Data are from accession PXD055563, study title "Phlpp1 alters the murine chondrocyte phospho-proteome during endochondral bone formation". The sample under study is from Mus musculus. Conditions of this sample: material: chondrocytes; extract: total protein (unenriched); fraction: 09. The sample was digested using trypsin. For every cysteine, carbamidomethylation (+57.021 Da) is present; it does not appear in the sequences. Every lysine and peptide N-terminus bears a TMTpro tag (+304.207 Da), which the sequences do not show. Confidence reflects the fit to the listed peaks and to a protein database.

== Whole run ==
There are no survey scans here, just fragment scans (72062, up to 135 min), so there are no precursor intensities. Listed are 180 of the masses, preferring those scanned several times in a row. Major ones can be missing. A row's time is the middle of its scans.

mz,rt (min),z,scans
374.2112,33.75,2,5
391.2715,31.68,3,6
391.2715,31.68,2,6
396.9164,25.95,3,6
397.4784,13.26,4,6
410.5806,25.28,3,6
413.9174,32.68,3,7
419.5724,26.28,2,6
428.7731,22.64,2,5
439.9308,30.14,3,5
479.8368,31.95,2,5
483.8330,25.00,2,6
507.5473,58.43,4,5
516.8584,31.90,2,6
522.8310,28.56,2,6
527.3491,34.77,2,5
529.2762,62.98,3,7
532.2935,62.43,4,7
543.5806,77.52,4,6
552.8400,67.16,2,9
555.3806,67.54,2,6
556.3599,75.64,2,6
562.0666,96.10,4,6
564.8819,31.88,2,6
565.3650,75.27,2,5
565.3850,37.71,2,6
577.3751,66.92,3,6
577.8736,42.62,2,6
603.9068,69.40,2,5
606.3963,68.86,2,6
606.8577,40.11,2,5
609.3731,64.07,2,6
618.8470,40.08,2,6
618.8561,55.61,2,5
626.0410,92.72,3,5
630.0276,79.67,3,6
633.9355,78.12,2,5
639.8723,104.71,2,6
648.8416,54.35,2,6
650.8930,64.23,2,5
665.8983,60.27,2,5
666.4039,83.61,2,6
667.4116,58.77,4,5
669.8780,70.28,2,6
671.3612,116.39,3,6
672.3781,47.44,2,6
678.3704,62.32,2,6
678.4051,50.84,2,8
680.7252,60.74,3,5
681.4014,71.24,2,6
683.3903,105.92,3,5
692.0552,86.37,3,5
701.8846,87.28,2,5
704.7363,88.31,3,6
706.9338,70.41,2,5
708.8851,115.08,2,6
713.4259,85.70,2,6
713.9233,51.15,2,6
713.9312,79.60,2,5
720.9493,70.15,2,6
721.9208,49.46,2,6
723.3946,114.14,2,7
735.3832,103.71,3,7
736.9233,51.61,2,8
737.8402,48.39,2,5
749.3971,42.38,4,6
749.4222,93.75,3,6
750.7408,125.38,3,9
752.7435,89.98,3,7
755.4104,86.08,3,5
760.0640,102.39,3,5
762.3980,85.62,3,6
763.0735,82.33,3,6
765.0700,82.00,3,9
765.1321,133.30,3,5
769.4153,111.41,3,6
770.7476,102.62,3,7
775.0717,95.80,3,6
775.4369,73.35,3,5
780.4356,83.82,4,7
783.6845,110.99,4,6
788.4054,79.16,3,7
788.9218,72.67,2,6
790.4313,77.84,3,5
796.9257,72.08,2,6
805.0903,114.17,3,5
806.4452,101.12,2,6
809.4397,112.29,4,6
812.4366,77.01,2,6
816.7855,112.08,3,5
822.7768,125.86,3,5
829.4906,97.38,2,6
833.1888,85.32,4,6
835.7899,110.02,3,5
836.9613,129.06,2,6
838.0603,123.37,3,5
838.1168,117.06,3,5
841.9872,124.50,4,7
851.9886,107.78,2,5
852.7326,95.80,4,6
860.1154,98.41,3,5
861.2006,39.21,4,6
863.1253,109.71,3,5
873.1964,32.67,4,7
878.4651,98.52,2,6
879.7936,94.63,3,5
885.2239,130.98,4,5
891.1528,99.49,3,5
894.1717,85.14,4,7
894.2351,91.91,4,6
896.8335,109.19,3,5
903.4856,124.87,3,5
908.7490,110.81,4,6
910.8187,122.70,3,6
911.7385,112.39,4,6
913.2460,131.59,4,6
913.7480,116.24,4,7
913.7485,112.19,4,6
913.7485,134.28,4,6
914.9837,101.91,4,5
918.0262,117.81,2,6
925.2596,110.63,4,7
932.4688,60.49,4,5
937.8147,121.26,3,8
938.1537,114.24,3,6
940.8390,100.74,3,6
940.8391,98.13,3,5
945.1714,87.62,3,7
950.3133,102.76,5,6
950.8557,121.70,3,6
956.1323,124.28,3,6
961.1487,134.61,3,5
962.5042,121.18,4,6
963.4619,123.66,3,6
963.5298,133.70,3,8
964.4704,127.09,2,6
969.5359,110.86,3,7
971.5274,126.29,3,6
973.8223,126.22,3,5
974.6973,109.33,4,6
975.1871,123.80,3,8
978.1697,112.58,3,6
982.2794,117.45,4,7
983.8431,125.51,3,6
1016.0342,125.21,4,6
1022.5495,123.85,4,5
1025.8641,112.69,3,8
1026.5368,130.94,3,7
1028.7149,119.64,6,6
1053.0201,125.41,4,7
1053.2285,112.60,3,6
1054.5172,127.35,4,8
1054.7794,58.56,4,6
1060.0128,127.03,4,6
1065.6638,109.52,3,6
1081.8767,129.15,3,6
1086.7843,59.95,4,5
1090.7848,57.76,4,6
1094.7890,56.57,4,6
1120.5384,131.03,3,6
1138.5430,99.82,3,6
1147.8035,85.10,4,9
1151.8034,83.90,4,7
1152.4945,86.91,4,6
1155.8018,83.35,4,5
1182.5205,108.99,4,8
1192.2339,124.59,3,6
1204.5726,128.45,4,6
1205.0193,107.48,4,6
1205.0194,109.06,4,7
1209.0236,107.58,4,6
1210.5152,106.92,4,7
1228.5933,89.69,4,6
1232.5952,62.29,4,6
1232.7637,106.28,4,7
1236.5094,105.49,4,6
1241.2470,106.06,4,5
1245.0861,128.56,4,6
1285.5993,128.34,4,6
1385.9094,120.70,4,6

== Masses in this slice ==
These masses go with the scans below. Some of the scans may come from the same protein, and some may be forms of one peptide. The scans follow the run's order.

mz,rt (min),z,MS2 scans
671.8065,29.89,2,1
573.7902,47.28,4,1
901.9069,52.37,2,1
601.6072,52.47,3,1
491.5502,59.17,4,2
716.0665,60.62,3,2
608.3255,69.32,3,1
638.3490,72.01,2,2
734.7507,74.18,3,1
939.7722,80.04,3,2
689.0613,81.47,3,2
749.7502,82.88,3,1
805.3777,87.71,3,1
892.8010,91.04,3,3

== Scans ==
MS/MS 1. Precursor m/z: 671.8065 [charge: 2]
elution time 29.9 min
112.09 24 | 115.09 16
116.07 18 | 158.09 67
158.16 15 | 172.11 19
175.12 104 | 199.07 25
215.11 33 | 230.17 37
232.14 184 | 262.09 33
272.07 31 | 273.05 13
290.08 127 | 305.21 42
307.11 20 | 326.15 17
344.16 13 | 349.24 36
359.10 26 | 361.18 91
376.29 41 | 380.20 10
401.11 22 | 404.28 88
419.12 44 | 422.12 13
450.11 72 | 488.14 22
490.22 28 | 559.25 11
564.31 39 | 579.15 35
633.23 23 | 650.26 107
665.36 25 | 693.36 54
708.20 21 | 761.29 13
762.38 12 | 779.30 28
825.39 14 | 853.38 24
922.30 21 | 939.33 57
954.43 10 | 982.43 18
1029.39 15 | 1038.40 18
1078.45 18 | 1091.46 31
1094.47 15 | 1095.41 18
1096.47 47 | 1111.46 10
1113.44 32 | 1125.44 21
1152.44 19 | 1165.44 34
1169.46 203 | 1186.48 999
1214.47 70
Top hit: VCECEEGR 99%
Protein: Tumor necrosis factor receptor superfamily member 11B (Tnfrsf11b, O08712)
Peak identities:
ion	m/z
y1	175.12
y2	232.14
y3	361.18
y4	490.22
y5	650.26
y6	779.30
y7	939.33
b1	404.28
b2	564.31
b3	693.36
b4	853.38
b5	982.43
y1-NH3	158.09
y2-NH3	215.11
y3-NH3	344.16
y5-NH3	633.23
y6-H2O	761.29
y7-NH3	922.30
a1	376.29
a3	665.36
a4	825.39
a5	954.43
int. ECE-H2O	401.11
int. ECE	419.12
int. CEC	450.11
int. CECE	579.15
immonium R-NH3	112.09
cleaved tag	305.21

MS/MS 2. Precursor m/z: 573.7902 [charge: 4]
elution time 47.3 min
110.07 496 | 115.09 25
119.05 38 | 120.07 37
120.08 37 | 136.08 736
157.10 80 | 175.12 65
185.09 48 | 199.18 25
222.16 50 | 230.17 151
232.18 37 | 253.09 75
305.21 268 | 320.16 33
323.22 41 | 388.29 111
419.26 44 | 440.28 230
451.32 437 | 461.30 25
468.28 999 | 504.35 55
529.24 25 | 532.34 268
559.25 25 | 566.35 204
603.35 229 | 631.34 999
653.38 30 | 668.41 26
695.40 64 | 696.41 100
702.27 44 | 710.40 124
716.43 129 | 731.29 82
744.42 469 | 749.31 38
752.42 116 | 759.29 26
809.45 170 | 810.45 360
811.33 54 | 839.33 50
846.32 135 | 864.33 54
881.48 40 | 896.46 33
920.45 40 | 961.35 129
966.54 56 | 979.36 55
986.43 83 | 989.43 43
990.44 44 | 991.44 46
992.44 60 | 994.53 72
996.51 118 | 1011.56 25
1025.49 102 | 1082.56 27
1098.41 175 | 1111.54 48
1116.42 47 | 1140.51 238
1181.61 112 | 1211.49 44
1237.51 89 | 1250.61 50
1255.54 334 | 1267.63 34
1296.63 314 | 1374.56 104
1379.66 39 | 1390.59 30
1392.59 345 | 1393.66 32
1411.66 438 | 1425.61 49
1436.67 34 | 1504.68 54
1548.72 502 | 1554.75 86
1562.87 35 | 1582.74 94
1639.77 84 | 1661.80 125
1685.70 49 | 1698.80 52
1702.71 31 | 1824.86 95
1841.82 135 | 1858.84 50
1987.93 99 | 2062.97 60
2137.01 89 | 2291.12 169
Top hit: YYLHDDREGEGSDK 99%
Protein: Thyroid hormone receptor-associated protein 3 (Thrap3, Q569Z6)
Peak identities:
ion	m/z
y1	451.32
y2	566.35
y3	653.38
y4	710.40
y6	896.46
y8	1181.61
y9	1296.63
y10	1411.66
y11	1548.72
y12	1661.80
y13	1824.86
b1	468.28
b2	631.34
b3	744.42
b4	881.48
b5	996.51
b6	1111.54
b7	1267.63
b10	1582.74
b11	1639.77
b13	1841.82
y10-H2O	1393.66
b7-NH3	1250.61
b8-NH3	1379.66
b9-NH3	1436.67
a1	440.28
a2	603.35
a3	716.43
a10	1554.75
int. HD	253.09
int. YLHD	529.24
immonium H	110.07
immonium Y	136.08
cleaved tag	305.21

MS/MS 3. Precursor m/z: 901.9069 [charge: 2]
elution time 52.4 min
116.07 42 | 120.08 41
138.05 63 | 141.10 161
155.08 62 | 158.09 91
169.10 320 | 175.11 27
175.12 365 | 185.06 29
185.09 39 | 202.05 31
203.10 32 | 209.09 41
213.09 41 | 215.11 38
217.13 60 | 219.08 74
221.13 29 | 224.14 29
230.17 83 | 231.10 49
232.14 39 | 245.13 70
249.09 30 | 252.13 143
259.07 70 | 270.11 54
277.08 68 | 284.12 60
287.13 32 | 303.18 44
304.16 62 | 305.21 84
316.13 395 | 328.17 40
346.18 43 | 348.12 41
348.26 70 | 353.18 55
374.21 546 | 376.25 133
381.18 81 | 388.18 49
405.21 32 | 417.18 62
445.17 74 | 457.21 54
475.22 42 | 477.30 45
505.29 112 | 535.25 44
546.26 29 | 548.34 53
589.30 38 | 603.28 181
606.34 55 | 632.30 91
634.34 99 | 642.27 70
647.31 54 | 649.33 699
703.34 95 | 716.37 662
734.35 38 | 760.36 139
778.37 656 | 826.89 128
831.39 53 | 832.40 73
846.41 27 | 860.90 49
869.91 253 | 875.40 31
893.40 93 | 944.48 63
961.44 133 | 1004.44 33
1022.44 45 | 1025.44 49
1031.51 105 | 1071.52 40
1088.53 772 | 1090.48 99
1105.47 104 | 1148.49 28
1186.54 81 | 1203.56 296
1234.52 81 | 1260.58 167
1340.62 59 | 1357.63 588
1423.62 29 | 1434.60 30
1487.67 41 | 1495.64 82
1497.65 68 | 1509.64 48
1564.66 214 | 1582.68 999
Top hit: AEEM[+15.9949]EDEPFTER 99%
Protein: Thyroid hormone receptor-associated protein 3 (Thrap3, Q569Z6)
Peak identities:
ion	m/z
y1	175.12
y2	304.16
y3	405.21
y5	649.33
y6	778.37
y7	893.40
y8	1022.44
b1	376.25
b2	505.29
b3	634.34
b6	1025.44
y1-NH3	158.09
y2-NH3	287.13
y3-NH3	388.18
y4-NH3	535.25
y5-NH3	632.30
y6-H2O	760.36
y6-NH3^2	381.18
y8-H2O	1004.44
y9-CH4SO	1105.47
y10-CH4SO	1234.52
b5-CH4SO	846.41
b6-CH4SO	961.44
b7-CH4SO	1090.48
a1	348.26
a2	477.30
a3	606.34
precursor-CH4SO^2	869.91
int. PFT-H2O	328.17
int. PFT	346.18
int. EPFT	475.22
immonium F	120.08
cleaved tag	305.21

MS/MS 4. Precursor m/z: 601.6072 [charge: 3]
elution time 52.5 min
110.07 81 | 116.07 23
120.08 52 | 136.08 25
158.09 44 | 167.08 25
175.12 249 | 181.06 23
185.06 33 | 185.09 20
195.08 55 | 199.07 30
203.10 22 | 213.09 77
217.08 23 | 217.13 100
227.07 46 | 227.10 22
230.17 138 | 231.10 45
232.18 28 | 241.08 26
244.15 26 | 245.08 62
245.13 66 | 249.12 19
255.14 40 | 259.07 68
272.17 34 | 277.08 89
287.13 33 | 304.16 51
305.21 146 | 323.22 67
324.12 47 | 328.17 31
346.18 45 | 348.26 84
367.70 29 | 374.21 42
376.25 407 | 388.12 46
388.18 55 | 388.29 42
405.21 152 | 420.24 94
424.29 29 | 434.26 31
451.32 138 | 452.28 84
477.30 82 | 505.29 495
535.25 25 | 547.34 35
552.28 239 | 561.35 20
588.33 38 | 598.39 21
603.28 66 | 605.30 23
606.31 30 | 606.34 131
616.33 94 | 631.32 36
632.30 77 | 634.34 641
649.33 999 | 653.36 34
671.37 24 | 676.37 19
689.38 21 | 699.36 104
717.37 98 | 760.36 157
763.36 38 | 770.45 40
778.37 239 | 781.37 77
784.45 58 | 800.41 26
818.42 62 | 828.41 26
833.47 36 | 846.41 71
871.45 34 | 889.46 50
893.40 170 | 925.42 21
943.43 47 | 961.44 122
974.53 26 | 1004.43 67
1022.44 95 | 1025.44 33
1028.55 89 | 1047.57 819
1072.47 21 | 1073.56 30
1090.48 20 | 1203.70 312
Same neutral mass as scan 3, in a different charge state and at about the same time. Recurring here: scan 3's b6, y1, y2, y3, y5, y6, y7 and y8.
Top hit: AEEM[+15.9949]EDEPFTER 99%
Protein: Thyroid hormone receptor-associated protein 3 (Thrap3, Q569Z6)
Peak identities:
ion	m/z
y1	175.12
y2	304.16
y3	405.21
y4	552.28
y5	649.33
y6	778.37
y7	893.40
y8	1022.44
b1	376.25
b2	505.29
b3	634.34
b4	781.37
b6	1025.44
y1-NH3	158.09
y2-NH3	287.13
y3-NH3	388.18
y4-NH3	535.25
y5-H2O	631.32
y5-NH3	632.30
y6-H2O	760.36
y8-H2O	1004.43
b3-H2O	616.33
b4-CH4SO	717.37
b4-H2O	763.36
b5-CH4SO	846.41
b6-CH4SO	961.44
b7-CH4SO	1090.48
a1	348.26
a2	477.30
a3	606.34
int. TE-CO	203.10
int. TE-H2O	213.09
int. ED-CO	217.08
int. PF-CO	217.13
int. ED-H2O	227.07
int. EP	227.10
int. TE	231.10
int. ED	245.08
int. PF	245.13
int. FT	249.12
int. EM[+15.9949]-H2O	259.07
int. EM[+15.9949]	277.08
int. PFT-H2O	328.17
int. PFT	346.18
immonium F	120.08
cleaved tag	305.21

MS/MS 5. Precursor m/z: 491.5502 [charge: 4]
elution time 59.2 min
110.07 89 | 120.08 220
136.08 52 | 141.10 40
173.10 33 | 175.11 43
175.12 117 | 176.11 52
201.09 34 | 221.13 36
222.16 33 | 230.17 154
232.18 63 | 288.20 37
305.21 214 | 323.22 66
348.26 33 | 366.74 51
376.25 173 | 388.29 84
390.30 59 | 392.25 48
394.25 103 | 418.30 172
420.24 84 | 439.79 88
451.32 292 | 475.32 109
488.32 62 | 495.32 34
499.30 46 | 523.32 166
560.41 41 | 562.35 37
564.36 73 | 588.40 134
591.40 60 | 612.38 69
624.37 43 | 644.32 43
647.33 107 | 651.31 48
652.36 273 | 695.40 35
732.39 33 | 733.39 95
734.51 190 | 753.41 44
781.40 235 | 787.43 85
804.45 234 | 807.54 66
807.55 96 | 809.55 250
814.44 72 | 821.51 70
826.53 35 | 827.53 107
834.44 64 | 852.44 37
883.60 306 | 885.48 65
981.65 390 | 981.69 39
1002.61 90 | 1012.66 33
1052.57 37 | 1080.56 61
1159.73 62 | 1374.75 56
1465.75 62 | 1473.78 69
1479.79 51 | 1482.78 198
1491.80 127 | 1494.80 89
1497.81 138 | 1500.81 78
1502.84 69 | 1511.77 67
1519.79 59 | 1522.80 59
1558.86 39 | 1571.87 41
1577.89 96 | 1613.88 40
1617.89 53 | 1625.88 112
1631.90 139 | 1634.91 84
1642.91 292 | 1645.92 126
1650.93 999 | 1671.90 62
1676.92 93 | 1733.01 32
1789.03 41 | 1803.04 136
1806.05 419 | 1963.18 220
Top hit: LRDDFEKK 90%
Protein: Thyroid hormone receptor-associated protein 3 (Thrap3, Q569Z6)
Peak identities:
ion	m/z
y1	451.32
y3	1012.66
y4	1159.73
y6^2	695.40
b1	418.30
b4	804.45
b6	1080.56
b4-NH3	787.43
a1	390.30
a6	1052.57
precursor	1963.18
immonium F	120.08
cleaved tag	305.21

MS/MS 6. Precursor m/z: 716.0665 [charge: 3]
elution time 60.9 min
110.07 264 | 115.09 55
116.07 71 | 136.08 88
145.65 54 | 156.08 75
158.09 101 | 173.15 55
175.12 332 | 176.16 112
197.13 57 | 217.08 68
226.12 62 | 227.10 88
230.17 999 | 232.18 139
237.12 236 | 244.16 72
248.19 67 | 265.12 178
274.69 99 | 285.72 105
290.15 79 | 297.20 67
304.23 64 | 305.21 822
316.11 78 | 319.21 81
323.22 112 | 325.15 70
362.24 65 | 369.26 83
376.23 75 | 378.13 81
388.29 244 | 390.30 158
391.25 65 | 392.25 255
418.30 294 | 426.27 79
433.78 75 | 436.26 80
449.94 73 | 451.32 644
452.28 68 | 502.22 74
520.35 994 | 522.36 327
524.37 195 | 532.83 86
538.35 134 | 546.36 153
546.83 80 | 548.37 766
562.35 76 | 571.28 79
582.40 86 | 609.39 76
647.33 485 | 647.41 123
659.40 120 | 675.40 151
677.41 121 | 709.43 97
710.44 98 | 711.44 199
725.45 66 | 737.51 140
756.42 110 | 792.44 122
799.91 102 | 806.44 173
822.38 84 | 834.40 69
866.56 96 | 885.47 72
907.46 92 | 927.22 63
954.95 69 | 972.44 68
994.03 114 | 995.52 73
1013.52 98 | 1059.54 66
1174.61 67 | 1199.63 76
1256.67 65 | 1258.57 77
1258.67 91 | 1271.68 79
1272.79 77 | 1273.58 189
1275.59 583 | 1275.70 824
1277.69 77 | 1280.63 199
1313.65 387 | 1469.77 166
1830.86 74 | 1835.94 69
Top hit: KEPEFDDEPK 99%
Protein: Thyroid hormone receptor-associated protein 3 (Thrap3, Q569Z6)
Peak identities:
ion	m/z
y1	451.32
y2	548.37
y2^2	274.69
y3	677.41
y4	792.44
y5	907.46
y8	1280.63
b1	737.51
b1^2	369.26
b2	866.56
b2^2	433.78
b4^2	546.83
b7	1469.77
b8^2	799.91
y3-H2O	659.40
cleaved tag	305.21

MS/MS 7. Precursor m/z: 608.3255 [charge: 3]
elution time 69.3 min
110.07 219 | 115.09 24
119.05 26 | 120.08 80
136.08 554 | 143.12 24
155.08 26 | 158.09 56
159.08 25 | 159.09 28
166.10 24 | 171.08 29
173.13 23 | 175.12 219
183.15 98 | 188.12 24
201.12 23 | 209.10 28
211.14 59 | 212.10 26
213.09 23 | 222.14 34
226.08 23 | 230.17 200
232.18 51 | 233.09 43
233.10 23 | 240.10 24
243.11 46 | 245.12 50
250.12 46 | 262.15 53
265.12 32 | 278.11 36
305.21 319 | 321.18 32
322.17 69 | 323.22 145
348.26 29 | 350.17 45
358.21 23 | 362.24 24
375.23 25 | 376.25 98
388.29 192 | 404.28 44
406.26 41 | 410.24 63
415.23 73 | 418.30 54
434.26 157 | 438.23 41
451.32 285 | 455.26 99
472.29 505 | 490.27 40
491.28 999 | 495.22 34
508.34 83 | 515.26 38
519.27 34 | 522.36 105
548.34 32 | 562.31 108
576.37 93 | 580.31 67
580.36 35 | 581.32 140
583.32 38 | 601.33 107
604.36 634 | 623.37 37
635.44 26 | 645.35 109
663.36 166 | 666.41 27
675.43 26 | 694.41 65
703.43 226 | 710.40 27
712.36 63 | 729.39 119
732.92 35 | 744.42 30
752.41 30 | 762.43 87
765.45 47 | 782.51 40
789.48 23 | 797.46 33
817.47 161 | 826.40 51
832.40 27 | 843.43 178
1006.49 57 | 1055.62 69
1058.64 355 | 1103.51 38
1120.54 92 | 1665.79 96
Top hit: ADIVNYNQEPLSR 99%
Protein: Ras-related protein Rab-28 (Rab28, Q99KL7)
Peak identities:
ion	m/z
y1	175.12
y2	262.15
y3	375.23
y3^2	188.12
y4	472.29
y5	601.33
y6	729.39
y7	843.43
y8	1006.49
y9	1120.54
b1	376.25
b2	491.28
b3	604.36
b4	703.43
b5	817.47
y1-NH3	158.09
y2-NH3	245.12
y3-NH3	358.21
y4-NH3	455.26
y5-H2O	583.32
y6-NH3	712.36
y7-NH3	826.40
y9-NH3	1103.51
a1	348.26
a3	576.37
a4	675.43
a5	789.48
int. LS-CO	173.13
int. PL-CO	183.15
int. LS	201.12
int. PL	211.14
int. NQ	243.11
int. NY-CO	250.12
int. NY	278.11
immonium Y	136.08
cleaved tag	305.21
Likely interfering peptide: EGATVYATGTHALVEDGK (4+, m/z 607.58): y1 451.32, y2 508.34, b3 562.31, y3 623.37, b4 663.36, y4 752.41, b5 762.43

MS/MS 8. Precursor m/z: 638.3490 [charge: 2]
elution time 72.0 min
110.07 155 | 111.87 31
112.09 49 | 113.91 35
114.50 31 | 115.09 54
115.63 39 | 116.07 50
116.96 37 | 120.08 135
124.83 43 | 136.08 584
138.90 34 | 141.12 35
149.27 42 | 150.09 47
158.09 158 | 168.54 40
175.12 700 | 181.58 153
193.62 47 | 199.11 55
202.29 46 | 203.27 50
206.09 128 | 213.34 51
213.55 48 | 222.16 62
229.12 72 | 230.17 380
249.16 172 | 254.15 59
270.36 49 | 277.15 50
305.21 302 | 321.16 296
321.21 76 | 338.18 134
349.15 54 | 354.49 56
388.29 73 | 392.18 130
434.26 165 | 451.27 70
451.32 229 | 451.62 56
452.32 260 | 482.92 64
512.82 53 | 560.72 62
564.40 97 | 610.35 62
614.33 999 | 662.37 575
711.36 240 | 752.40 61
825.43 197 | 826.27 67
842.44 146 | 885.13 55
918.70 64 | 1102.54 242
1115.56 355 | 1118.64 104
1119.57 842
Top hit: EIDYIYR 95%
Protein: Complex I assembly factor TIMMDC1, mitochondrial (Timmdc1, Q8BUY5)
Peak identities:
ion	m/z
y1	175.12
y2	338.18
y3	451.27
y4	614.33
y6	842.44
b1	434.26
b3	662.37
b4	825.43
y1-NH3	158.09
y2-NH3	321.16
int. ID	229.12
int. YI-CO	249.16
int. YI	277.15
int. IDY	392.18
immonium R-NH3	112.09
immonium Y	136.08
cleaved tag	305.21

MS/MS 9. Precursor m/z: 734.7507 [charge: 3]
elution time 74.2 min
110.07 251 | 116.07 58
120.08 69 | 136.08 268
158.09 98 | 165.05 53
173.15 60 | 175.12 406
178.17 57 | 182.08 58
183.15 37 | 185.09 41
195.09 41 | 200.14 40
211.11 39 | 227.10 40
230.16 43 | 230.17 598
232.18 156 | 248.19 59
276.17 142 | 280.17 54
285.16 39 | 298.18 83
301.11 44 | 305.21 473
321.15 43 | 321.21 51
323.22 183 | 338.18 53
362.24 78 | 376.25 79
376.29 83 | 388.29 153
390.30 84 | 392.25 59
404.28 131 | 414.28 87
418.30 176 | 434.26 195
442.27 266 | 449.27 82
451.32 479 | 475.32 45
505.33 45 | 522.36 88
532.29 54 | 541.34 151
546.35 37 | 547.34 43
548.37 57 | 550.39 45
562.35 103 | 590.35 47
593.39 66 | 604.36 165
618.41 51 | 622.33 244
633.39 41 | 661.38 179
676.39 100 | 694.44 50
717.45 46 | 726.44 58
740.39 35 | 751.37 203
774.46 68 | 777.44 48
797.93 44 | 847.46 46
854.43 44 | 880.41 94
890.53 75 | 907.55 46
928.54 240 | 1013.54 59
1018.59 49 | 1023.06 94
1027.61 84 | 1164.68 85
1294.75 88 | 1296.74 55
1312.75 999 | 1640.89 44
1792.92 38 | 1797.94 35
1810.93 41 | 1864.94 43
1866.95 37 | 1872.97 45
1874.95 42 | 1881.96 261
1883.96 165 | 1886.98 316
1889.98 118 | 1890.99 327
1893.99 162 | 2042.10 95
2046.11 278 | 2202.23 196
Top hit: GSLNTLKEEGNLYR 99%
Protein: Protein misato homolog 1 (Msto1, Q2YDW2)
Peak identities:
ion	m/z
y1	175.12
y2	338.18
y5	622.33
y6	751.37
y7	880.41
y11	1640.89
b1	362.24
b2	449.27
b3	562.35
b4	676.39
b5	777.44
b6	890.53
b8^2	726.44
y1-NH3	158.09
y2-NH3	321.15
precursor	2202.23
immonium Y	136.08
cleaved tag	305.21
Likely interfering peptide: ELNITAAK (2+, m/z 734.46): y1 451.32, y2 522.36, b2 547.34, y3 593.39, b3 661.38, y4 694.44, b4 774.46

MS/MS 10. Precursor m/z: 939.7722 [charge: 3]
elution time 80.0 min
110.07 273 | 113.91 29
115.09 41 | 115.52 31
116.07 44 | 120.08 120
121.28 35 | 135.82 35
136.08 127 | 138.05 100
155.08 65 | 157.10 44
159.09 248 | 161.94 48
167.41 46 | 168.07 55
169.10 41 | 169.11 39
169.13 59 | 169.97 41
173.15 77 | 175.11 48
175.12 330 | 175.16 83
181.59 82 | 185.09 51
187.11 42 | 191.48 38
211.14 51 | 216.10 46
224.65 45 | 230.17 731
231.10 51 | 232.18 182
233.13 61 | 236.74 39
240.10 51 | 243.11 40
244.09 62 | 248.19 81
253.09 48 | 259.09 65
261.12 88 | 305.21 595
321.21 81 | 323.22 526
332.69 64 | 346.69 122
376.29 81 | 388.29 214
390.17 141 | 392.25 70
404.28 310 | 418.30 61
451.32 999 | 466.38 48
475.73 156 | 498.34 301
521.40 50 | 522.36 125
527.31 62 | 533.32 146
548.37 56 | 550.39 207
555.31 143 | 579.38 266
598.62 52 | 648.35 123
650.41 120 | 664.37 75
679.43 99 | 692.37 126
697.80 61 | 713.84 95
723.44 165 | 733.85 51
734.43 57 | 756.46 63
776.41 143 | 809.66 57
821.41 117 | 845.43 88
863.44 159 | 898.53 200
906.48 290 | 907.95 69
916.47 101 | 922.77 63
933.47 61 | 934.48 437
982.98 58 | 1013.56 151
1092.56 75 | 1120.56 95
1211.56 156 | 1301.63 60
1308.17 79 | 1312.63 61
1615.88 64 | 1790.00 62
Top hit: VEDQSAWPSMDDDEEEAGAK 99%
Protein: Transmembrane protein 115 (Tmem115, Q9WUH1)
Peak identities:
ion	m/z
y1	451.32
y2	522.36
y3	579.38
y4	650.41
b1	404.28
b2	533.32
b3	648.35
b4	776.41
b5	863.44
b6	934.48
b7	1120.56
b5-H2O	845.43
b6-H2O	916.47
a1	376.29
a6	906.48
a7	1092.56
immonium W	159.09
cleaved tag	305.21

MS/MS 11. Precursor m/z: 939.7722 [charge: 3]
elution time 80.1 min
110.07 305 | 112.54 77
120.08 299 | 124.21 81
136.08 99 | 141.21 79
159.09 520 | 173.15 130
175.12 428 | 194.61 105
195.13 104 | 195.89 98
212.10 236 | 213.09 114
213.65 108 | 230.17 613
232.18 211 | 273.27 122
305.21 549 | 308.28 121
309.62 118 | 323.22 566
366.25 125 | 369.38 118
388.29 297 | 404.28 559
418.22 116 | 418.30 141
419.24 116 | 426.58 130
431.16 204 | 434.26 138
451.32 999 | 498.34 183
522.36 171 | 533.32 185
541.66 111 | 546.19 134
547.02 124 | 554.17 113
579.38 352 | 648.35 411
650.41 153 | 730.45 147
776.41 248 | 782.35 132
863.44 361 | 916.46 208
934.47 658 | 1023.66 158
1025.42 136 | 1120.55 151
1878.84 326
The same precursor as scan 10 and at about the same time. Recurring here: scan 10's b4, b5, b6, b7, y1, y2, y3 and y4.
Top hit: VEDQSAWPSMDDDEEEAGAK 99%
Protein: Transmembrane protein 115 (Tmem115, Q9WUH1)
Peak identities:
ion	m/z
y1	451.32
y2	522.36
y3	579.38
y4	650.41
b1	404.28
b2	533.32
b3	648.35
b4	776.41
b5	863.44
b6	934.47
b7	1120.55
b6-H2O	916.46
int. PSMD	431.16
int. PSMDD	546.19
immonium W	159.09
cleaved tag	305.21

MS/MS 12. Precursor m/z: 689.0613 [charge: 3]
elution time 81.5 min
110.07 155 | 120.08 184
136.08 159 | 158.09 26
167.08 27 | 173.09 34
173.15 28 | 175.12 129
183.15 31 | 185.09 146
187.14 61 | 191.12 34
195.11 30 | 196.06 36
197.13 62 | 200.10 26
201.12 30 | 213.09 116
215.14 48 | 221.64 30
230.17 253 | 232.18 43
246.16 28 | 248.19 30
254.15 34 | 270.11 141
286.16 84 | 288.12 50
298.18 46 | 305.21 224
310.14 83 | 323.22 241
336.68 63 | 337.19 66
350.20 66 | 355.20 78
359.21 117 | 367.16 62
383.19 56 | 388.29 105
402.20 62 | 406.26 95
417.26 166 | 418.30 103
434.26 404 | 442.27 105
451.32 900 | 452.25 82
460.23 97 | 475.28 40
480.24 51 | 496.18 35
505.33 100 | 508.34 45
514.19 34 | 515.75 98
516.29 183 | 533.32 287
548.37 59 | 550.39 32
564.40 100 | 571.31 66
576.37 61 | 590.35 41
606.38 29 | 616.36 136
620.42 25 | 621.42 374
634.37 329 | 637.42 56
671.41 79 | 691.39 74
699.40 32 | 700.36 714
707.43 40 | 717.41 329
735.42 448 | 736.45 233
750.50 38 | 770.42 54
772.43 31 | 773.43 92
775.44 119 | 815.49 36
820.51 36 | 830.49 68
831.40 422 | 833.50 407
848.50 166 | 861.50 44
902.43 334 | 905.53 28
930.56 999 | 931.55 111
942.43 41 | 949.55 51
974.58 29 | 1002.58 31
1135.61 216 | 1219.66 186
Top hit: EVTTLTADPPDGIK 99%
Protein: Ubiquitin-conjugating enzyme E2 S (Ube2s, Q921J4)
Peak identities:
ion	m/z
y1	451.32
y2	564.40
y3	621.42
y4	736.45
y5	833.50
y5^2	417.26
y6	930.56
b1	434.26
b2	533.32
b3	634.37
b4	735.42
b5	848.50
b6	949.55
b8	1135.61
y5-H2O	815.49
b3-H2O	616.36
b4-H2O	717.41
b5-H2O	830.49
b6-H2O	931.55
b7-H2O	1002.58
a1	406.26
a2	505.33
a3	606.38
a4	707.43
a5	820.51
int. TA	173.09
int. DP-CO	185.09
int. TL-CO	187.14
int. PP	195.11
int. TL-H2O	197.13
int. VT	201.12
int. DP	213.09
int. TL	215.14
int. PDG	270.11
int. TAD	288.12
int. DPP	310.14
int. PPDG	367.16
int. PDGI	383.19
int. PPDGI	480.24
cleaved tag	305.21

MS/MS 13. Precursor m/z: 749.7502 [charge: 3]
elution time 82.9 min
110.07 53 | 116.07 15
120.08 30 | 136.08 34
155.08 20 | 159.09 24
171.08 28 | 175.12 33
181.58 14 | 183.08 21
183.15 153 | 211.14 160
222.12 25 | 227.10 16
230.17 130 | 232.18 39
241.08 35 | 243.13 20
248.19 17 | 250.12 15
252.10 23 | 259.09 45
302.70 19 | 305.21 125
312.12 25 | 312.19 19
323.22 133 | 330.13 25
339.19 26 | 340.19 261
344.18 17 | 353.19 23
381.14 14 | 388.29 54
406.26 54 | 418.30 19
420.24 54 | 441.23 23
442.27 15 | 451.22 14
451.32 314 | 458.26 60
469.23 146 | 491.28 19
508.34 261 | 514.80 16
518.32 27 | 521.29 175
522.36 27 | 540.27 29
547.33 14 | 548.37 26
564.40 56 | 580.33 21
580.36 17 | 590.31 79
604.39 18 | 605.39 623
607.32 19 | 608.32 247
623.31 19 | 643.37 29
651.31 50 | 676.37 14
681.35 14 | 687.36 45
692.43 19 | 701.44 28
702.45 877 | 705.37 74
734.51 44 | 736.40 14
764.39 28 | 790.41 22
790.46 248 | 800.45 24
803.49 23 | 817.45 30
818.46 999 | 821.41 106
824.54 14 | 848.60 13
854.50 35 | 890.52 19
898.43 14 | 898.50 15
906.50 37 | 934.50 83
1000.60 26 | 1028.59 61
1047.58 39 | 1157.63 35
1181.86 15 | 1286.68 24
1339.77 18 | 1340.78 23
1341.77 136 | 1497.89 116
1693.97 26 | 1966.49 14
Top hit: TDSPLPLEEASTPPGK 99%
Protein: Transmembrane protein 115 (Tmem115, Q9WUH1)
Peak identities:
ion	m/z
y1	451.32
y2	508.34
y3	605.39
y4	702.45
y5	803.49
y6	890.52
b1	406.26
b2	521.29
b3	608.32
b4	705.37
b5	818.46
b7	1028.59
b8	1157.63
b9	1286.68
b3-H2O	590.31
b4-H2O	687.36
b5-H2O	800.45
a3	580.33
a5	790.46
a7	1000.60
int. PG	155.08
int. PL-CO	183.15
int. PL	211.14
int. EE-H2O	241.08
int. LE	243.13
int. EE	259.09
int. EEA-H2O	312.12
int. EEA	330.13
int. PLE	340.19
int. PLEE	469.23
int. PLEEA	540.27
cleaved tag	305.21

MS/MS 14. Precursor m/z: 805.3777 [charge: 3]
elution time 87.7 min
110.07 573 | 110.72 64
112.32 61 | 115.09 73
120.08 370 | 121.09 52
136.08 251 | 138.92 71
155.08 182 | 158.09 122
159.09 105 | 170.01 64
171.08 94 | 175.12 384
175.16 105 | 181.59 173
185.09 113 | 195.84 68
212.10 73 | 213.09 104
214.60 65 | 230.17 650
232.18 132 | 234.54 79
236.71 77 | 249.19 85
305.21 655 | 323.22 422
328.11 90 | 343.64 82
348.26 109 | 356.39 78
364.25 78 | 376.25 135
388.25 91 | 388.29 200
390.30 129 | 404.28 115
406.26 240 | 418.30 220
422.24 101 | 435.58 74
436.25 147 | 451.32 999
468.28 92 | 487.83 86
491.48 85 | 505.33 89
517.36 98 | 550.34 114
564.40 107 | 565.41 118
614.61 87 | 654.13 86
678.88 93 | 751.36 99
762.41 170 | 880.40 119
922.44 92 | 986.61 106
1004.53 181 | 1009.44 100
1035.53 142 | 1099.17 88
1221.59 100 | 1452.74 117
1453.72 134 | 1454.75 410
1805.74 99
Top hit: MAEDEESPGELCPDVLYR 99%
Protein: Protein misato homolog 1 (Msto1, Q2YDW2)
Peak identities:
ion	m/z
y1	175.12
y4	550.34
y6	762.41
y7	922.44
y8	1035.53
y10	1221.59
b1	436.25
b4	751.36
b5	880.40
b6	1009.44
y1-NH3	158.09
immonium Y	136.08
cleaved tag	305.21

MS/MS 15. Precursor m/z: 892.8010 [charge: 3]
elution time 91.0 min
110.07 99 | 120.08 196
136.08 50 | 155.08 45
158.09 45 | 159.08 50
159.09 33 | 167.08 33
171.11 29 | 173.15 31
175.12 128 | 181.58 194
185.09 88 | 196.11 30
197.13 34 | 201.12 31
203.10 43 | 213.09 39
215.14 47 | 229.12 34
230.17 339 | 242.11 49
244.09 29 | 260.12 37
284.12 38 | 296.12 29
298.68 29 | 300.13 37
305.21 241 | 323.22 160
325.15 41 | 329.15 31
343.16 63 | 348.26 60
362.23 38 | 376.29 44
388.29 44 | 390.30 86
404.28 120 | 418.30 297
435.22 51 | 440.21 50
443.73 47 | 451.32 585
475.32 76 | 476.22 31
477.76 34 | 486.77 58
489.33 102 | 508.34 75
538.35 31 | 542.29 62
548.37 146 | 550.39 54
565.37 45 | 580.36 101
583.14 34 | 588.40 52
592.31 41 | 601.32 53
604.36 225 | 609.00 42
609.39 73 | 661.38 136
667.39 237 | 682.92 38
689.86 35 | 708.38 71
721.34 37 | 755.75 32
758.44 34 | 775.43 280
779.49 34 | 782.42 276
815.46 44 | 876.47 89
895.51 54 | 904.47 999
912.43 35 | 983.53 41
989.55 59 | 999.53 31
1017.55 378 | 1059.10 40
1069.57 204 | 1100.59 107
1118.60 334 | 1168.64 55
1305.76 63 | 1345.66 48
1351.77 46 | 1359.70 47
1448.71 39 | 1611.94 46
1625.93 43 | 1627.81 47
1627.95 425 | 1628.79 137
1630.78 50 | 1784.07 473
Top hit: IADGNEITTGTMVSSIDSEK 99%
Protein: Tyrosine-protein phosphatase non-receptor type 12 (Ptpn12, P35831)
Peak identities:
ion	m/z
y1	451.32
y2	580.36
y3	667.39
y4	782.42
y5	895.51
y7	1069.57
y8	1168.64
b1	418.30
b2	489.33
b3	604.36
b4	661.38
b5	775.43
b6	904.47
b7	1017.55
b8	1118.60
b8-H2O	1100.59
b11-H2O	1359.70
a1	390.30
a6	876.47
a7	989.55
int. TG	159.08
int. TT-H2O	185.09
int. IT-H2O	197.13
int. SI	201.12
int. TT	203.10
int. IT	215.14
int. ID	229.12
int. TTG-H2O	242.11
int. NE	244.09
int. TTG	260.12
cleaved tag	305.21

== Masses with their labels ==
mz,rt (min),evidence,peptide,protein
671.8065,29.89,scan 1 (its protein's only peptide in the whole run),VCECEEGR,Tnfrsf11b (rests on one peptide)
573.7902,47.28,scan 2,YYLHDDREGEGSDK,Thrap3
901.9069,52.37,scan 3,AEEM[+15.9949]EDEPFTER,Thrap3
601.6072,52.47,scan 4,AEEM[+15.9949]EDEPFTER,Thrap3
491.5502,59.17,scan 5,LRDDFEKK,Thrap3
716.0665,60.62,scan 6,KEPEFDDEPK,Thrap3
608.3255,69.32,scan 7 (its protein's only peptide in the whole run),ADIVNYNQEPLSR,Rab28 (rests on one peptide)
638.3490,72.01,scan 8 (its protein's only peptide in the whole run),EIDYIYR,Timmdc1 (rests on one peptide)
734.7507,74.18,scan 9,GSLNTLKEEGNLYR,Msto1
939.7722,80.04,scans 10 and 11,VEDQSAWPSMDDDEEEAGAK,Tmem115
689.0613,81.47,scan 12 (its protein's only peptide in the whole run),EVTTLTADPPDGIK,Ube2s (rests on one peptide)
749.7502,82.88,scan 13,TDSPLPLEEASTPPGK,Tmem115
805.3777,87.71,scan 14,MAEDEESPGELCPDVLYR,Msto1
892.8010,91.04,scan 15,IADGNEITTGTMVSSIDSEK,Ptpn12

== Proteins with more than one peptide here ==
- Scans 2, 3, 4, 5 and 6: 4 peptides of Thyroid hormone receptor-associated protein 3 (Thrap3, Q569Z6). These scans cover residues 411-418, 439-448, 482-493 and 876-889 of its 951 residues.
- Scans 9 and 14: 2 peptides of Protein misato homolog 1 (Msto1, Q2YDW2). These scans cover residues 35-52 and 74-87 of its 556 residues.
- Scans 10, 11 and 13: 2 peptides of Transmembrane protein 115 (Tmem115, Q9WUH1). These scans cover residues 298-333 of its 350 residues.